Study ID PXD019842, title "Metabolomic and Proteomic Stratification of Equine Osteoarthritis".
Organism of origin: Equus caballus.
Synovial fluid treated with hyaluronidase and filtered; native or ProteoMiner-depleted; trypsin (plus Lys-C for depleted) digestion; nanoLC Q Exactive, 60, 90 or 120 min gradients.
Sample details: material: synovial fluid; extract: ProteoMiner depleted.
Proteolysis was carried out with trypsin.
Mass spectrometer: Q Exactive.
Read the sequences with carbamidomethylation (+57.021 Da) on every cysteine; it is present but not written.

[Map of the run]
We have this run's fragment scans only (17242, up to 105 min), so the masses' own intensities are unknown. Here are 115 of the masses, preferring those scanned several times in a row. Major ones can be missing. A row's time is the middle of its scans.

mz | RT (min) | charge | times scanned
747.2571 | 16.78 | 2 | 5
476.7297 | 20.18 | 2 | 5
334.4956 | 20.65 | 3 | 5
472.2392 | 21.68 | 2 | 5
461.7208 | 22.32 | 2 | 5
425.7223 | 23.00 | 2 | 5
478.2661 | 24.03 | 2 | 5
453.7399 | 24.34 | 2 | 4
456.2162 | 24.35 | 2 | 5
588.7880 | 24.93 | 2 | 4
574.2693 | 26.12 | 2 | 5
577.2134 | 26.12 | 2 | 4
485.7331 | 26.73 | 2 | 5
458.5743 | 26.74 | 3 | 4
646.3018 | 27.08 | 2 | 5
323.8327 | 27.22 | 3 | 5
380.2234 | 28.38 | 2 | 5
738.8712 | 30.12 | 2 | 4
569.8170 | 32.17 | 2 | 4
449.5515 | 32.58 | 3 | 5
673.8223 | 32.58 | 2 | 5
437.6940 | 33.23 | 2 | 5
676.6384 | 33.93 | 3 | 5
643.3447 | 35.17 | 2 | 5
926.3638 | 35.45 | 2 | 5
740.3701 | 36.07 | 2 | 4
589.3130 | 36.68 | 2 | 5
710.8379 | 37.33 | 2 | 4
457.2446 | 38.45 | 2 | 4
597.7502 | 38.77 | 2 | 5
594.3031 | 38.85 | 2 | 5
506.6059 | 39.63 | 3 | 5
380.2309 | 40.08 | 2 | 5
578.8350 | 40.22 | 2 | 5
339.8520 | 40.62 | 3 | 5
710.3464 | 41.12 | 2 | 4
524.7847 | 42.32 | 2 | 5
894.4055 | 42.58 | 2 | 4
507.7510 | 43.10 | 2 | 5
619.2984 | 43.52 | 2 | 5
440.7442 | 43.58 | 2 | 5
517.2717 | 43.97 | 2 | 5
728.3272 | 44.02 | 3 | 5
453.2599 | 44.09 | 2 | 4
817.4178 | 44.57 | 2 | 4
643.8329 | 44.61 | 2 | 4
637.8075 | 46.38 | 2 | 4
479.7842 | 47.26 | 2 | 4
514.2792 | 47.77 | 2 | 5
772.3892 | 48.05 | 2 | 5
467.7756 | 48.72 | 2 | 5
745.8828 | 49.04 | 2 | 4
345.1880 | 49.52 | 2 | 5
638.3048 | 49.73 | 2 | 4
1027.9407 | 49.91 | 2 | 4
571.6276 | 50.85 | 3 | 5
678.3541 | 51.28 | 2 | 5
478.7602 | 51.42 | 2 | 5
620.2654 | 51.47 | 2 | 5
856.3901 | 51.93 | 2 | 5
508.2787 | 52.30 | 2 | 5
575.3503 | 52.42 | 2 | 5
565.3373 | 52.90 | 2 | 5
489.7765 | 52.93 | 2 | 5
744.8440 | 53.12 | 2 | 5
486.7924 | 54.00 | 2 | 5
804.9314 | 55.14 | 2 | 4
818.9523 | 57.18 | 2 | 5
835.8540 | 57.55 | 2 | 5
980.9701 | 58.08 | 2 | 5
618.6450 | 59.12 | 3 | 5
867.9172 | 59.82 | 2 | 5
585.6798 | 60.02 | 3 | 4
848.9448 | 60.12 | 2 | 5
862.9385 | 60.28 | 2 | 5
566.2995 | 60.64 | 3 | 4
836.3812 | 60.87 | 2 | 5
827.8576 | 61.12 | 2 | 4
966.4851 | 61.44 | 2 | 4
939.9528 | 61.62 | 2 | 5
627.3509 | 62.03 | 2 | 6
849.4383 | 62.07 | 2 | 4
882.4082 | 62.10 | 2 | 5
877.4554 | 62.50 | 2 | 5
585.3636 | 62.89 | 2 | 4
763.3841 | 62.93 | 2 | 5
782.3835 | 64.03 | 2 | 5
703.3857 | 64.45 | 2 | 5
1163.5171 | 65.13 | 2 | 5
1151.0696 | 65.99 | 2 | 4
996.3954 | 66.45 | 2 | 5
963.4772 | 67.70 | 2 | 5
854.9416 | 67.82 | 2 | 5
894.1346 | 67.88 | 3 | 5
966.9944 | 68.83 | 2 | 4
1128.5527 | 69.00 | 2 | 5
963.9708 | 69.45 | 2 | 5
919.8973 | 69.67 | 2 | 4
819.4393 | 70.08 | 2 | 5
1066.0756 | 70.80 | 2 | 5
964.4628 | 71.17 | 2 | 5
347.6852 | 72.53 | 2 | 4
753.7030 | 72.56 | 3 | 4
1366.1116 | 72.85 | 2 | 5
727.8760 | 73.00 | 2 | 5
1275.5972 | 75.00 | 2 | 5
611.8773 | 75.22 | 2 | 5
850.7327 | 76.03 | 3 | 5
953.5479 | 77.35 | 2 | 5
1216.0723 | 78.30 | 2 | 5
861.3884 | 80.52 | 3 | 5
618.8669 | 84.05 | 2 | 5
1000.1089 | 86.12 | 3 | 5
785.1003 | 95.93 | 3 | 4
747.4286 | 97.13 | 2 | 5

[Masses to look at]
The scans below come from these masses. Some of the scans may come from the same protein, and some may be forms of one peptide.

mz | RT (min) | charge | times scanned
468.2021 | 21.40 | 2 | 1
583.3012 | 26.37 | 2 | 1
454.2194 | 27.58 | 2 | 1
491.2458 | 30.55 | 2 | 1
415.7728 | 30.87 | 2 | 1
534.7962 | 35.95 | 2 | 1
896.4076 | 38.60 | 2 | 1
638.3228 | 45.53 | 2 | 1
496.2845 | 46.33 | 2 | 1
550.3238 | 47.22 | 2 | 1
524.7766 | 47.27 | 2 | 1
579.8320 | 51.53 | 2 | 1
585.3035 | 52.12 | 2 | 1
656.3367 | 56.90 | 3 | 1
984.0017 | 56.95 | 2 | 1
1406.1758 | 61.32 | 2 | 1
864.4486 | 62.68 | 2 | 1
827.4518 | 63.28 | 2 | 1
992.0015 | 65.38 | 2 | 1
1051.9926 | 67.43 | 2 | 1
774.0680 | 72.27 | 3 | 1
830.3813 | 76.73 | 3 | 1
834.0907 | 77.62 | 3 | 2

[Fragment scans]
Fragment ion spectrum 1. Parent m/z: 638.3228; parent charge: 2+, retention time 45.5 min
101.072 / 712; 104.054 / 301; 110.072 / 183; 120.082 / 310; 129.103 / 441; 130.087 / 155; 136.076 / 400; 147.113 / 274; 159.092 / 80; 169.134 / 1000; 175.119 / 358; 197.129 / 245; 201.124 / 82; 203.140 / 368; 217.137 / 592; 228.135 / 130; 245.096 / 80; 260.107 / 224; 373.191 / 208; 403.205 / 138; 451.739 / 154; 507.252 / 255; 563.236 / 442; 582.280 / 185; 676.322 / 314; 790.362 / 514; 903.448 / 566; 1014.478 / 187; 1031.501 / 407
Top hit: LMQLNLCNNR
Confidence in the match: 99%
Source protein: Osteomodulin (OMD, F6ZRQ3)
Identified fragments: 175.119: y1 | 403.205: y3 | 563.236: y4 | 676.322: y5 | 790.362: y6 | 903.448: y7 | 1031.501: y8 | 373.191: b3 | 1014.478: y8-NH3 | 217.137: a2 | 228.135: LN internal | 260.107: MQ internal | 101.072: imm. Q | 104.054: imm. M

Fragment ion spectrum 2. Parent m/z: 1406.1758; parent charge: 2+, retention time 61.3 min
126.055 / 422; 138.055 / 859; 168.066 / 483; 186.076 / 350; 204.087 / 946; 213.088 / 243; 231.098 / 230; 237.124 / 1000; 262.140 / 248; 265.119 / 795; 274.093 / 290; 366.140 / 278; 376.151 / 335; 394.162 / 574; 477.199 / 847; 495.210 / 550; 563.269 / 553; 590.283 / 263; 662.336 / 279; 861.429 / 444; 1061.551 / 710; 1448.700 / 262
Top hit: TYETINPTDGSAICQVSLAQVSDVDK
Confidence in the match: 90%
Source protein: 10-formyltetrahydrofolate dehydrogenase (ALDH1L1, H9H007)
Identified fragments: 262.140: y2 | 563.269: y5 | 662.336: y6 | 861.429: y8 | 1061.551: y10 | 1448.700: y13 | 265.119: b2 | 394.162: b3 | 495.210: b4 | 376.151: b3-H2O | 477.199: b4-H2O | 590.283: b5-H2O | 237.124: a2 | 213.088: ET-H2O internal | 231.098: ET internal

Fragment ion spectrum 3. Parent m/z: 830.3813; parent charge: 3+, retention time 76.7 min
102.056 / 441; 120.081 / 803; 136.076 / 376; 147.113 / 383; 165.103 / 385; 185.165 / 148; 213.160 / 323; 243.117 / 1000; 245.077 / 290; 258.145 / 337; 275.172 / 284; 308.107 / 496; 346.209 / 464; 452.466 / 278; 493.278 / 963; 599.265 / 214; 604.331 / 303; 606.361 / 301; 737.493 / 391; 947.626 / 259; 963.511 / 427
Top hit: FCLEGMEESGSEGLDELIFAQK
Confidence in the match: 90%
Source protein: Cytosolic non-specific dipeptidase (CNDP2, F7B5P1)
Identified fragments: 147.113: y1 | 275.172: y2 | 346.209: y3 | 493.278: y4 | 606.361: y5 | 963.511: y8 | 308.107: b2 | 258.145: y2-NH3 | 245.077: DE internal | 102.056: imm. E | 120.081: imm. F

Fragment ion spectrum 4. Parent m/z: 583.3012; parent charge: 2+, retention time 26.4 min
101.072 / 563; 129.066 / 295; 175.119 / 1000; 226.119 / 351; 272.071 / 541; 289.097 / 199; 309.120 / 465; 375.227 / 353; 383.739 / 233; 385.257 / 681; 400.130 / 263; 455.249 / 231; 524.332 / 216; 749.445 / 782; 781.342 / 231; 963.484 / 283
Top hit: [Gln->pyro-Glu]-QCQPQRPLR
Confidence in the match: 99%
Source protein: Endosialin (CD248, A0A3Q2HA78)
Identified fragments: 175.119: y1 | 385.257: y3 | 383.739: y6²⁺ | 272.071: b2 | 400.130: b3 | 781.342: b6 | 524.332: y4-NH3 | 749.445: y6-NH3 | 375.227: y6-NH3²⁺ | 226.119: QP internal | 289.097: CQ internal | 101.072: imm. Q

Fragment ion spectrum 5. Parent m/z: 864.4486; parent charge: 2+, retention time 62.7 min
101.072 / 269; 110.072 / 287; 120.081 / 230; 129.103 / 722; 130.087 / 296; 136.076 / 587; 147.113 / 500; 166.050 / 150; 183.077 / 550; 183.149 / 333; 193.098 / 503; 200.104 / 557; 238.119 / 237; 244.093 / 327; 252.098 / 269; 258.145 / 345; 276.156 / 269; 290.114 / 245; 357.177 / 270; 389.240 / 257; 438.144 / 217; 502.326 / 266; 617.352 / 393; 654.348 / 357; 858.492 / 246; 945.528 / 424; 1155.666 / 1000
Top hit: AQDGSNPLSLQDLIEK
Confidence in the match: 99%
Source protein: Protein transport protein Sec31A (SEC31A, F6Q3I9)
Identified fragments: 147.113: y1 | 276.156: y2 | 389.240: y3 | 502.326: y4 | 617.352: y5 | 858.492: y7 | 945.528: y8 | 1155.666: y10 | 200.104: b2 | 129.103: y1-H2O | 130.087: y1-NH3 | 258.145: y2-H2O | 183.077: b2-NH3 | 244.093: QD internal | 357.177: LQD internal | 654.348: PLSLQD internal | 101.072: imm. Q

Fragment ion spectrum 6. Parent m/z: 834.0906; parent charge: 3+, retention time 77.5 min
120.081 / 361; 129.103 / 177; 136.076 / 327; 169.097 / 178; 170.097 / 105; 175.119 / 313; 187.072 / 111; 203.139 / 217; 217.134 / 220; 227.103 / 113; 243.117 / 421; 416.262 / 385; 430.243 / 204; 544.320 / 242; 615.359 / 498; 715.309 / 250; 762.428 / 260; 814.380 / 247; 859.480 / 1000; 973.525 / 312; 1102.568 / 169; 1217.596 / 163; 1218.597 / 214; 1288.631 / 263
Top hit: unassigned

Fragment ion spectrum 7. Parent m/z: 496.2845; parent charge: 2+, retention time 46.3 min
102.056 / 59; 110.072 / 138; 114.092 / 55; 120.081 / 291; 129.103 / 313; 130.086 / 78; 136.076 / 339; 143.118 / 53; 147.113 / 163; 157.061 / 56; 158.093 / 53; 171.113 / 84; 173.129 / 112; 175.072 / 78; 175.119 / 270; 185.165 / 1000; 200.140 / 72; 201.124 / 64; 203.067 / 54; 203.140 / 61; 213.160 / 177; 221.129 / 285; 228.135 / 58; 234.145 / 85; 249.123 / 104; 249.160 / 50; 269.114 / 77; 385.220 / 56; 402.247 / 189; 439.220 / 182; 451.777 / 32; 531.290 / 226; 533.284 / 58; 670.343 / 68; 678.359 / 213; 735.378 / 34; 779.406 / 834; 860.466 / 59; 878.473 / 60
Top hit: LVTFENIR
Confidence in the match: 99%
Source protein: Protein transport protein Sec31A (SEC31A, F6Q3I9)
Identified fragments: 175.119: y1 | 402.247: y3 | 531.290: y4 | 678.359: y5 | 779.406: y6 | 878.473: y7 | 213.160: b2 | 158.093: y1-NH3 | 385.220: y3-NH3 | 860.466: y7-H2O | 185.165: a2 | 173.129: VT-CO internal | 200.140: NI-CO internal | 201.124: VT internal | 221.129: TF-CO internal | 228.135: NI internal | 249.123: TF internal | 102.056: imm. E | 120.081: imm. F

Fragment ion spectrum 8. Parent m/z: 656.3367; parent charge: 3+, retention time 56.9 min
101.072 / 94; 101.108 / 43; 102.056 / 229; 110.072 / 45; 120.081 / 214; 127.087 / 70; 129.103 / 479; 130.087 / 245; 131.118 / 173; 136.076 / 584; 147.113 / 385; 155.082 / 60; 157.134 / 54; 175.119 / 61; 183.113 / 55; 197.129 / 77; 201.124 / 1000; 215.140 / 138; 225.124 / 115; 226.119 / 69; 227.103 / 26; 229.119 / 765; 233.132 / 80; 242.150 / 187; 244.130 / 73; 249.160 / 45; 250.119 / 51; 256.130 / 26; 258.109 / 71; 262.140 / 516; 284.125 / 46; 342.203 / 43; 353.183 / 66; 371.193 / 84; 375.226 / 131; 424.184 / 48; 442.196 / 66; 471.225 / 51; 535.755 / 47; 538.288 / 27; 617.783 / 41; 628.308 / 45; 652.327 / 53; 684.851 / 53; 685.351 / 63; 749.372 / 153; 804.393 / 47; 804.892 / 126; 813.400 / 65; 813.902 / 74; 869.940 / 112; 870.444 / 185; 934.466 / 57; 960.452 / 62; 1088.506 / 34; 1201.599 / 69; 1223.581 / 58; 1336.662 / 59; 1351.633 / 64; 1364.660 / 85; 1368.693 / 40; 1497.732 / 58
Top hit: VELQELNDRFANYIDK
Confidence in the match: 99%
Source protein: Vimentin (VIM, F7B5C4)
Identified fragments: 147.113: y1 | 262.140: y2 | 375.226: y3 | 538.288: y4 | 652.327: y5 | 870.444: y7 | 628.308: y10²⁺ | 1368.693: y11 | 684.851: y11²⁺ | 1497.732: y12 | 749.372: y12²⁺ | 813.400: y13²⁺ | 869.940: y14²⁺ | 934.466: y15²⁺ | 229.119: b2 | 342.203: b3 | 129.103: y1-H2O | 130.087: y1-NH3 | 244.130: y2-H2O | 353.183: y6-H2O²⁺ | 804.393: y13-H2O²⁺ | 804.892: y13-NH3²⁺ | 201.124: a2 | 242.150: LQ internal | 258.109: QE internal | 371.193: ELQ internal | 101.072: imm. Q | 101.108: imm. K | 102.056: imm. E | 120.081: imm. F | 136.076: imm. Y | 685.351: y11²⁺ 13C | 813.902: y13²⁺ 13C

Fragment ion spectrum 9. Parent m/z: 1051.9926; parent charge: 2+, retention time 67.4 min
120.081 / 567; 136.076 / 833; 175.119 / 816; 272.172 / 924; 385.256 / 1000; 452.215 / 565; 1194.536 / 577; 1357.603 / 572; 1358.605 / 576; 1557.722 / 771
Top hit: SSSGNISLYCCNIFDLPR
Confidence in the match: 90%
Source protein: Thiopurine S-methyltransferase (TPMT, Q3BCR6)
Identified fragments: 175.119: y1 | 272.172: y2 | 385.256: y3 | 1194.536: y9 | 1357.603: y10 | 1557.722: y12 | 120.081: imm. F | 136.076: imm. Y | 1358.605: y10 13C

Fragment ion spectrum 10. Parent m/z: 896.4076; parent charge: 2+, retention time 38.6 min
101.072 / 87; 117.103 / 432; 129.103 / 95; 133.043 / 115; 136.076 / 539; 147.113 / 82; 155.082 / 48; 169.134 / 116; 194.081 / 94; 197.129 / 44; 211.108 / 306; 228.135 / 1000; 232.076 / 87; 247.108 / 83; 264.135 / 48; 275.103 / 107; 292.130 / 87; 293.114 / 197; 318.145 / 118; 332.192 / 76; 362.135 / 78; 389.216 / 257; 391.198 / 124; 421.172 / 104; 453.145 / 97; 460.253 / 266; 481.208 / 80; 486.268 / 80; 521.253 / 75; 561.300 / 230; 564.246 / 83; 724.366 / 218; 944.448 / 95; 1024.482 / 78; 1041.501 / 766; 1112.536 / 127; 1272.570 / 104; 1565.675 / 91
Top hit: VQYECAPGYYTAGGQK
Confidence in the match: 99%
Source protein: Coagulation factor XIII B chain (F13B, A0A9L0S2P1)
Identified fragments: 147.113: y1 | 332.192: y3 | 389.216: y4 | 460.253: y5 | 561.300: y6 | 724.366: y7 | 944.448: y9 | 1041.501: y10 | 521.253: y10²⁺ | 1112.536: y11 | 1272.570: y12 | 228.135: b2 | 391.198: b3 | 129.103: y1-H2O | 1024.482: y10-NH3 | 211.108: b2-NH3 | 155.082: PG internal | 232.076: CA internal | 264.135: QY-CO internal | 275.103: YE-H2O internal | 292.130: QY internal | 293.114: YE internal | 318.145: PGY internal | 421.172: QYE internal | 453.145: YEC internal | 481.208: PGYY internal | 101.072: imm. Q | 133.043: imm. C(cam) | 136.076: imm. Y

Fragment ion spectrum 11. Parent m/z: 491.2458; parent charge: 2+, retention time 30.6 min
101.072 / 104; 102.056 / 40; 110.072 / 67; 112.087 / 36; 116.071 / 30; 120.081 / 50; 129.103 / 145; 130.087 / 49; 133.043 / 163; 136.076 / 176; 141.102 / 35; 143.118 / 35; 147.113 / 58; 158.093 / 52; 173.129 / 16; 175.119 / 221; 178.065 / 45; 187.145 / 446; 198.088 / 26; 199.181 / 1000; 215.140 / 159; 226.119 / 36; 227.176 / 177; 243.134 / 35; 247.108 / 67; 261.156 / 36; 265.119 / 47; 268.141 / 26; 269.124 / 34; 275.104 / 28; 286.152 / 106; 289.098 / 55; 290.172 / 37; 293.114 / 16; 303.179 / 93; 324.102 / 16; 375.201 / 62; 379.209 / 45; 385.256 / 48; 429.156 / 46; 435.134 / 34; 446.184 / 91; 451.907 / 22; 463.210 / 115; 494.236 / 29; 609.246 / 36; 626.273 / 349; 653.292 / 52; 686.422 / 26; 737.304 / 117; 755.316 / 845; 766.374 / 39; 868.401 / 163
Top hit: LIEYCQR
Confidence in the match: 99%
Source protein: 10-formyltetrahydrofolate dehydrogenase (ALDH1L1, H9H007)
Identified fragments: 175.119: y1 | 303.179: y2 | 463.210: y3 | 626.273: y4 | 755.316: y5 | 868.401: y6 | 227.176: b2 | 158.093: y1-NH3 | 286.152: y2-NH3 | 446.184: y3-NH3 | 609.246: y4-NH3 | 737.304: y5-H2O | 199.181: a2 | 215.140: IE-CO internal | 243.134: IE internal | 265.119: EY-CO internal | 275.104: EY-H2O internal | 289.098: CQ internal | 293.114: EY internal | 324.102: YC internal | 101.072: imm. Q | 102.056: imm. E | 112.087: imm. R-NH3 | 133.043: imm. C(cam) | 136.076: imm. Y

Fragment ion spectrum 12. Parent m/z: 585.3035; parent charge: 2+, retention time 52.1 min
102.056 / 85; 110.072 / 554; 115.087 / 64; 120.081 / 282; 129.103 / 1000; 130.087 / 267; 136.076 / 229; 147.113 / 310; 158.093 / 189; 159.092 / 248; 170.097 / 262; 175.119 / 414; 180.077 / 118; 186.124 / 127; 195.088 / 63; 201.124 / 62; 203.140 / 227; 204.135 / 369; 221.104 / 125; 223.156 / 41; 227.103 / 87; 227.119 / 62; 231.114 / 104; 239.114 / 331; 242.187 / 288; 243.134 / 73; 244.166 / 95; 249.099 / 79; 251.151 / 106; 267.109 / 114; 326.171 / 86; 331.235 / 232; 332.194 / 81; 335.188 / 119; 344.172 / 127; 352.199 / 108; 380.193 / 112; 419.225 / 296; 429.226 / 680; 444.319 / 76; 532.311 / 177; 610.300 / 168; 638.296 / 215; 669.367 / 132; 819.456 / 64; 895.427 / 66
Top hit: [Gln->pyro-Glu]-QFLEHLSGAGK
Confidence in the match: 99%
Source protein: ATP-dependent 6-phosphofructokinase (PFKP, A0A3Q2H4G7)
Identified fragments: 147.113: y1 | 204.135: y2 | 332.194: y4 | 419.225: y5 | 532.311: y6 | 669.367: y7 | 335.188: y7²⁺ | 638.296: b5 | 895.427: b8 | 129.103: y1-H2O | 130.087: y1-NH3 | 186.124: y2-H2O | 231.114: a2 | 610.300: a5 | 380.193: LEH internal | 102.056: imm. E | 110.072: imm. H | 120.081: imm. F

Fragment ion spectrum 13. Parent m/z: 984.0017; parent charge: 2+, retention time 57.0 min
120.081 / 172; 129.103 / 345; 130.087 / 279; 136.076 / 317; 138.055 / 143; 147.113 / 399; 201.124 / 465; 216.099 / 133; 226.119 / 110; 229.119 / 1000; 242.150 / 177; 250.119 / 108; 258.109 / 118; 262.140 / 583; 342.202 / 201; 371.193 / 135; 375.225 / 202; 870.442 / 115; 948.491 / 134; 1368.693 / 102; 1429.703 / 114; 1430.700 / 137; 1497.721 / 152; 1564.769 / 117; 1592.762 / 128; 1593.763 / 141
Same neutral mass as scan 8, in a different charge state and at about the same time. The peaks in common include that scan's b2, b3, y1, y2, y3, y7, y11 and y12.
Top hit: VELQELNDRFANYIDK
Confidence in the match: 99%
Source protein: Vimentin (VIM, F7B5C4)
Identified fragments: 147.113: y1 | 262.140: y2 | 375.225: y3 | 870.442: y7 | 1368.693: y11 | 1497.721: y12 | 229.119: b2 | 342.202: b3 | 1429.703: b12 | 1592.762: b13 | 129.103: y1-H2O | 130.087: y1-NH3 | 201.124: a2 | 1564.769: a13 | 242.150: LQ internal | 258.109: QE internal | 371.193: ELQ internal | 120.081: imm. F | 136.076: imm. Y | 1430.700: b12 13C | 1593.763: b13 13C

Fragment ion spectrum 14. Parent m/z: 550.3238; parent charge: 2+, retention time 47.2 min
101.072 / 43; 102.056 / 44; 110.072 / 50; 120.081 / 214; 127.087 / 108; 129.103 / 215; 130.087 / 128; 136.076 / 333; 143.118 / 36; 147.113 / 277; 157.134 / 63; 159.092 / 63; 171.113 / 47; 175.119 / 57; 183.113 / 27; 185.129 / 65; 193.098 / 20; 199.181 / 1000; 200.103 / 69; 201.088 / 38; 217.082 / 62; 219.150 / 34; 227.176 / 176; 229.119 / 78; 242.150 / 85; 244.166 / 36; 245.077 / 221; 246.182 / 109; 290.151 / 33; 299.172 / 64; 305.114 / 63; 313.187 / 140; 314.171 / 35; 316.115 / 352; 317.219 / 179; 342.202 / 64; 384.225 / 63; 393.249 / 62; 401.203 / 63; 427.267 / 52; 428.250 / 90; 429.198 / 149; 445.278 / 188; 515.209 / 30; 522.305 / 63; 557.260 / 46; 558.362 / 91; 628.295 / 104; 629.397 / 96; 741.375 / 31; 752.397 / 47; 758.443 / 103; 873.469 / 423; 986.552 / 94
Top hit: LLDEAIQAVK
Confidence in the match: 99%
Source protein: Vacuolar protein sorting-associated protein 35 (VPS35, F6RC09)
Identified fragments: 147.113: y1 | 246.182: y2 | 317.219: y3 | 445.278: y4 | 558.362: y5 | 629.397: y6 | 758.443: y7 | 873.469: y8 | 986.552: y9 | 227.176: b2 | 342.202: b3 | 129.103: y1-H2O | 130.087: y1-NH3 | 427.267: y4-H2O | 428.250: y4-NH3 | 199.181: a2 | 143.118: AV-CO internal | 157.134: AI-CO internal | 171.113: AV internal | 185.129: AI internal | 200.103: QA internal | 201.088: EA internal | 217.082: DE-CO internal | 229.119: LD internal | 242.150: IQ internal | 245.077: DE internal | 299.172: QAV internal | 313.187: AIQ internal | 314.171: EAI internal | 316.115: DEA internal | 384.225: AIQA internal | 429.198: LDEA internal | 101.072: imm. Q | 102.056: imm. E

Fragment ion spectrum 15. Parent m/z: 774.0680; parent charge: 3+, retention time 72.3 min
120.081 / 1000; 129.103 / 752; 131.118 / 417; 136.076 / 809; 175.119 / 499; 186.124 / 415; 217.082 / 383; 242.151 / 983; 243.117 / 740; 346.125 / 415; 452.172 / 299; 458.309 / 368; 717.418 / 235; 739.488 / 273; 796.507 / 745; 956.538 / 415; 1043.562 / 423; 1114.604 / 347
Top hit: LQLEYCNLTAASCGPLAAVLR
Confidence in the match: 90%
Source protein: Ribonuclease inhibitor (RNH1, A0A3Q2GW51)
Identified fragments: 175.119: y1 | 458.309: y4 | 739.488: y7 | 796.507: y8 | 956.538: y9 | 1043.562: y10 | 1114.604: y11 | 242.151: b2 | 136.076: imm. Y

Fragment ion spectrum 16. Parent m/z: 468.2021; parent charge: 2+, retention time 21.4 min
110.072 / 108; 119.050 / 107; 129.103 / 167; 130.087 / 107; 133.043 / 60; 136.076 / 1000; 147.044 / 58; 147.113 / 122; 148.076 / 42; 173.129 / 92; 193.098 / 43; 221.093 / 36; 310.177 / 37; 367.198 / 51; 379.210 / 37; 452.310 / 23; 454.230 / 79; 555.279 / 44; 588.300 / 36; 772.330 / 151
Top hit: YGCTSGYK
Confidence in the match: 99%
Source protein: Coagulation factor XIII B chain (F13B, A0A9L0S2P1)
Identified fragments: 147.113: y1 | 310.177: y2 | 367.198: y3 | 454.230: y4 | 555.279: y5 | 772.330: y7 | 221.093: b2 | 129.103: y1-H2O | 130.087: y1-NH3 | 193.098: a2 | 133.043: imm. C(cam) | 136.076: imm. Y

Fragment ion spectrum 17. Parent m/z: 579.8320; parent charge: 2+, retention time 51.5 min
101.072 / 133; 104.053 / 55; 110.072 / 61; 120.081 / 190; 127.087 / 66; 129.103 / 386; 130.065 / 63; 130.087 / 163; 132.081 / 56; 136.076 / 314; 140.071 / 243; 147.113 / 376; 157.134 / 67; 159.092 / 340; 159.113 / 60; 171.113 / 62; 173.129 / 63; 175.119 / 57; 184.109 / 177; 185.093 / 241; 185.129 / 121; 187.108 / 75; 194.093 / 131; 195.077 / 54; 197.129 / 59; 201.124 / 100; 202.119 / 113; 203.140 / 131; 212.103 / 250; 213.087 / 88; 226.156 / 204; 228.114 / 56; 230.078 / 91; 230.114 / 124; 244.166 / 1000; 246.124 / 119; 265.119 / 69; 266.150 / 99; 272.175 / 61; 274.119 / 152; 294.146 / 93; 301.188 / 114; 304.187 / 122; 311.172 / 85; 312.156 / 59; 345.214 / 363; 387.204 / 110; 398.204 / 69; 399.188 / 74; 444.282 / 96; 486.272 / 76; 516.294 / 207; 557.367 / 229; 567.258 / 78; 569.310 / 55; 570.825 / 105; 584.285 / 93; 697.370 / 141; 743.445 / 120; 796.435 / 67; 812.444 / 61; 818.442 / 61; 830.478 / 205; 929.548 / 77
Top hit: QTVSWLVTPK
Confidence in the match: 99%
Source protein: Alpha-2-macroglobulin (A2M, F6QAD8)
Identified fragments: 147.113: y1 | 244.166: y2 | 345.214: y3 | 444.282: y4 | 557.367: y5 | 743.445: y6 | 830.478: y7 | 929.548: y8 | 230.114: b2 | 129.103: y1-H2O | 130.087: y1-NH3 | 226.156: y2-H2O | 212.103: b2-H2O | 213.087: b2-NH3 | 311.172: b3-H2O | 312.156: b3-NH3 | 398.204: b4-H2O | 399.188: b4-NH3 | 584.285: b5-H2O | 697.370: b6-H2O | 796.435: b7-H2O | 101.072: a1 | 202.119: a2 | 301.188: a3 | 570.825: parent-H2O²⁺ | 159.113: VS-CO internal | 173.129: TV-CO internal | 187.108: VS internal | 201.124: TV internal | 246.124: SW-CO internal | 274.119: SW internal | 387.204: SWL internal | 486.272: VSWL internal | 159.092: imm. W

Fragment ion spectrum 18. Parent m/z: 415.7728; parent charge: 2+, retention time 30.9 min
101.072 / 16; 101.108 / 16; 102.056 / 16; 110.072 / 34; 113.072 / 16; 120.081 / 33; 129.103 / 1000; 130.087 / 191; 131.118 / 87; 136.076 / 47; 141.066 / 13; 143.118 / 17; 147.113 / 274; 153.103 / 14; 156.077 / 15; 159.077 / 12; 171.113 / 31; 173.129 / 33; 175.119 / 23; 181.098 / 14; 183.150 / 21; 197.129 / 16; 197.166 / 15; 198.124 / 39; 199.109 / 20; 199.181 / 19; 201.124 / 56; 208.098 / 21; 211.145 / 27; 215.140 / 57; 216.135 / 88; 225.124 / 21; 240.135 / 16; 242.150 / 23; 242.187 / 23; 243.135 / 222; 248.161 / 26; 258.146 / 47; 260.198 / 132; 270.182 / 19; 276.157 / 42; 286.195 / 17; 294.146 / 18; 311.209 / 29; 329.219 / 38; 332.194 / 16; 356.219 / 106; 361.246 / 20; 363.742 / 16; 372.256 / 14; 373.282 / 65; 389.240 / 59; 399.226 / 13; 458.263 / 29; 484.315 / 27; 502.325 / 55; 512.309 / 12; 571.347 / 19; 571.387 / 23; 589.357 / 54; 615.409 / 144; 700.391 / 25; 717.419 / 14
Top hit: SKIEILK
Confidence in the match: 90%
Source protein: Fibrinogen alpha chain (FGA, A0A3Q2HTG2)
Identified fragments: 147.113: y1 | 260.198: y2 | 373.282: y3 | 502.325: y4 | 615.409: y5 | 372.256: y6²⁺ | 216.135: b2 | 329.219: b3 | 458.263: b4 | 571.347: b5 | 129.103: y1-H2O | 130.087: y1-NH3 | 242.187: y2-H2O | 484.315: y4-H2O | 363.742: y6-NH3²⁺ | 198.124: b2-H2O | 199.109: b2-NH3 | 311.209: b3-H2O | 356.219: IEI internal | 101.108: imm. K | 102.056: imm. E

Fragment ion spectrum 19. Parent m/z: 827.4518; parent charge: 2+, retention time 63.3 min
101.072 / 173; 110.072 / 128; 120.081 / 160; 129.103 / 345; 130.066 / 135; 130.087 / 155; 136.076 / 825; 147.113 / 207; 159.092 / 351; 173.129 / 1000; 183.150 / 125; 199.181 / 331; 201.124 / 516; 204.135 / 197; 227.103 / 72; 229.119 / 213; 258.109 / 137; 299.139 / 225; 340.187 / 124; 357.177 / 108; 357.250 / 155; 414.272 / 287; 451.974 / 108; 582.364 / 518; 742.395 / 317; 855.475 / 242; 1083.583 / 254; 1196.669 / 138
Top hit: TVEGALDILCPAGPIK
Confidence in the match: 99%
Source protein: Beta-galactosidase (GLB1, A0A3Q2ID54)
Identified fragments: 147.113: y1 | 357.250: y3 | 414.272: y4 | 582.364: y6 | 742.395: y7 | 855.475: y8 | 1083.583: y10 | 1196.669: y11 | 201.124: b2 | 129.103: y1-H2O | 130.087: y1-NH3 | 173.129: a2 | 229.119: VE internal | 258.109: EGA internal | 357.177: VEGA internal

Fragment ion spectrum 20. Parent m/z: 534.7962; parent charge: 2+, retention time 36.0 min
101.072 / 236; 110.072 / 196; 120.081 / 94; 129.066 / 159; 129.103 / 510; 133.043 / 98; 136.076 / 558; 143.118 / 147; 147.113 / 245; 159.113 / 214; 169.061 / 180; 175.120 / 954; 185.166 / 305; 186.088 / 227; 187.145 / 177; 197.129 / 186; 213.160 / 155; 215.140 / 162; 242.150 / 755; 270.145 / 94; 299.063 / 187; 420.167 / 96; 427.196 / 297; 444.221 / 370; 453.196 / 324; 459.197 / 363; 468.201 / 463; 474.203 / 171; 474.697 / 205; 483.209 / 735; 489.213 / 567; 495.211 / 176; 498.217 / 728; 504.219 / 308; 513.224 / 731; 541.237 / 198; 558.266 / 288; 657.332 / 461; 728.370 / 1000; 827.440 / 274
Top hit: GALVAVNPGDR
Confidence in the match: 99%
Source protein: Thiopurine S-methyltransferase (TPMT, Q3BCR6)
Identified fragments: 175.120: y1 | 444.221: y4 | 558.266: y5 | 657.332: y6 | 728.370: y7 | 827.440: y8 | 129.066: b2 | 242.150: b3 | 427.196: y4-NH3 | 541.237: y5-NH3 | 101.072: a2

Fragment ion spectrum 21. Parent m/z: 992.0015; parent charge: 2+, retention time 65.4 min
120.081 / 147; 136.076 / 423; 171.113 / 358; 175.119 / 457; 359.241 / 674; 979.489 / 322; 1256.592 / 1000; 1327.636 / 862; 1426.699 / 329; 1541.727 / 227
Top hit: IGLGTDVAGGYSSSMLDAIR
Confidence in the match: 90%
Source protein: a variant or close relative of Guanine deaminase (GDA, A0A9L0RZV4)
Identified fragments: 175.119: y1 | 359.241: y3 | 979.489: y9 | 1256.592: y12 | 1327.636: y13 | 1426.699: y14 | 1541.727: y15 | 171.113: b2 | 136.076: imm. Y

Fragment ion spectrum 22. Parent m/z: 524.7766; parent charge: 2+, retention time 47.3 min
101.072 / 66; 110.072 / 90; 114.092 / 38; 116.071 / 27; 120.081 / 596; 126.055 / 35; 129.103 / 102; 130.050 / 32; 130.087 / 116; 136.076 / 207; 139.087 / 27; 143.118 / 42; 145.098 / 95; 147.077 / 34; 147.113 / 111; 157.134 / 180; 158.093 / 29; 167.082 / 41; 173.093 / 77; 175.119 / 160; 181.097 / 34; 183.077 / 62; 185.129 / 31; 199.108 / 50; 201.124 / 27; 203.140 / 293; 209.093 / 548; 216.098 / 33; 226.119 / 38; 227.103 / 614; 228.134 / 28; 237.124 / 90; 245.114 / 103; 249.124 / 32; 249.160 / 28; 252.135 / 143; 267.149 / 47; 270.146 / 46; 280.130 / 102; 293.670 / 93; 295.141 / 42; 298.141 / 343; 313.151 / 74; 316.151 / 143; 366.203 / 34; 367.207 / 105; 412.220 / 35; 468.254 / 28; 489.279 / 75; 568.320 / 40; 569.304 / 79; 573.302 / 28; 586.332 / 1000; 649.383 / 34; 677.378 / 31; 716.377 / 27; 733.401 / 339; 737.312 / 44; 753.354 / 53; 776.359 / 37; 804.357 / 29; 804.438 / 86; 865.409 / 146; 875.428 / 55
Top hit: [Acetyl]-TTAFPSQVR
Confidence in the match: 99%
Source protein: Ferritin heavy chain (FTH1, Q8MIP0)
Identified fragments: 175.119: y1 | 489.279: y4 | 586.332: y5 | 293.670: y5²⁺ | 733.401: y6 | 367.207: y6²⁺ | 804.438: y7 | 245.114: b2 | 316.151: b3 | 158.093: y1-NH3 | 568.320: y5-H2O | 569.304: y5-NH3 | 716.377: y6-NH3 | 227.103: b2-H2O | 298.141: b3-H2O | 116.071: a1 | 145.098: TA-CO internal | 173.093: TA internal | 216.098: SQ internal | 228.134: QV internal | 295.141: PSQ-H2O internal | 313.151: PSQ internal | 412.220: PSQV internal | 101.072: imm. Q | 120.081: imm. F

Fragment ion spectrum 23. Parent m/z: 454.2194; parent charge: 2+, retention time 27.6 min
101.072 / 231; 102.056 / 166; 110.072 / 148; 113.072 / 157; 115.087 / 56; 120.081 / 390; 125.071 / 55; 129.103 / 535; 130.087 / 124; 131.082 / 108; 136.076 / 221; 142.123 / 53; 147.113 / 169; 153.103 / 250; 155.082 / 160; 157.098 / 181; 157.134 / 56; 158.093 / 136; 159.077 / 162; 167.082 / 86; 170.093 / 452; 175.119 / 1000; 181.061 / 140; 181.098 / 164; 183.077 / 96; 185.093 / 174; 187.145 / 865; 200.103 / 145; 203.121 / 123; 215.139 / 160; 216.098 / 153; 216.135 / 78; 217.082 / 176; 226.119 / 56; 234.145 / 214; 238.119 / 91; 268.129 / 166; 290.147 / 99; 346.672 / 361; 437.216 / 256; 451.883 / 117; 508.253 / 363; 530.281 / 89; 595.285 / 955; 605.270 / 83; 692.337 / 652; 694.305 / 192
Top hit: GGTPSAFDR
Confidence in the match: 99%
Source protein: ATP-dependent 6-phosphofructokinase (PFKP, A0A3Q2H4G7)
Identified fragments: 175.119: y1 | 290.147: y2 | 437.216: y3 | 508.253: y4 | 595.285: y5 | 692.337: y6 | 346.672: y6²⁺ | 216.098: b3 | 158.093: y1-NH3 | 131.082: GT-CO internal | 157.098: PS-CO internal | 159.077: GT internal | 167.082: PS-H2O internal | 185.093: PS internal | 120.081: imm. F

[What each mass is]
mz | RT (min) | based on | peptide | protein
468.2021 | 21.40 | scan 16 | YGCTSGYK | F13B
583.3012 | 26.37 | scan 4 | [Gln->pyro-Glu]-QCQPQRPLR | CD248
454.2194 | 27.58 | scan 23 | GGTPSAFDR | PFKP
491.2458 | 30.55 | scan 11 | LIEYCQR | ALDH1L1
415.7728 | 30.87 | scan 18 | SKIEILK | FGA
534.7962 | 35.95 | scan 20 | GALVAVNPGDR | TPMT
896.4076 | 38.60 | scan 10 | VQYECAPGYYTAGGQK | F13B
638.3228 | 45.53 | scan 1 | LMQLNLCNNR | OMD
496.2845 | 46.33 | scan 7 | LVTFENIR | SEC31A
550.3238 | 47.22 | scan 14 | LLDEAIQAVK | VPS35
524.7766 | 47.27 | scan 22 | [Acetyl]-TTAFPSQVR | FTH1
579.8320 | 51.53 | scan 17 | QTVSWLVTPK | A2M
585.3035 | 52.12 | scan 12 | [Gln->pyro-Glu]-QFLEHLSGAGK | PFKP
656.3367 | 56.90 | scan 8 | VELQELNDRFANYIDK | VIM
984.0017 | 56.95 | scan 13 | VELQELNDRFANYIDK | VIM
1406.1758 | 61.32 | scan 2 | TYETINPTDGSAICQVSLAQVSDVDK | ALDH1L1
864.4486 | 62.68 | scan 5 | AQDGSNPLSLQDLIEK | SEC31A
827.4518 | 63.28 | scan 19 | TVEGALDILCPAGPIK | GLB1
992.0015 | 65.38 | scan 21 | IGLGTDVAGGYSSSMLDAIR | a variant or close relative of GDA
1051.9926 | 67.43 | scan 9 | SSSGNISLYCCNIFDLPR | TPMT
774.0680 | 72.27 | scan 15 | LQLEYCNLTAASCGPLAAVLR | RNH1
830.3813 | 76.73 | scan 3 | FCLEGMEESGSEGLDELIFAQK | CNDP2
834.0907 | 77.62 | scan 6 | unknown | -

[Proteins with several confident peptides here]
- Scans 2 and 11: 2 peptides of 10-formyltetrahydrofolate dehydrogenase (ALDH1L1, H9H007). These scans cover residues 450-475 and 770-776 of its 914 residues.
- Scans 5 and 7: 2 peptides of Protein transport protein Sec31A (SEC31A, F6Q3I9). These scans cover residues 404-411 and 708-723 of its 1252 residues.
- Scans 9 and 20: 2 peptides of Thiopurine S-methyltransferase (TPMT, Q3BCR6). These scans cover residues 123-140 and 153-163 of its 245 residues.
- Scans 10 and 16: 2 peptides of Coagulation factor XIII B chain (F13B, A0A9L0S2P1). These scans cover residues 170-177 and 230-245 of its 727 residues.
- Scans 12 and 23: 2 peptides of ATP-dependent 6-phosphofructokinase (PFKP, A0A3Q2H4G7). These scans cover residues 16-26 and 312-320 of its 842 residues.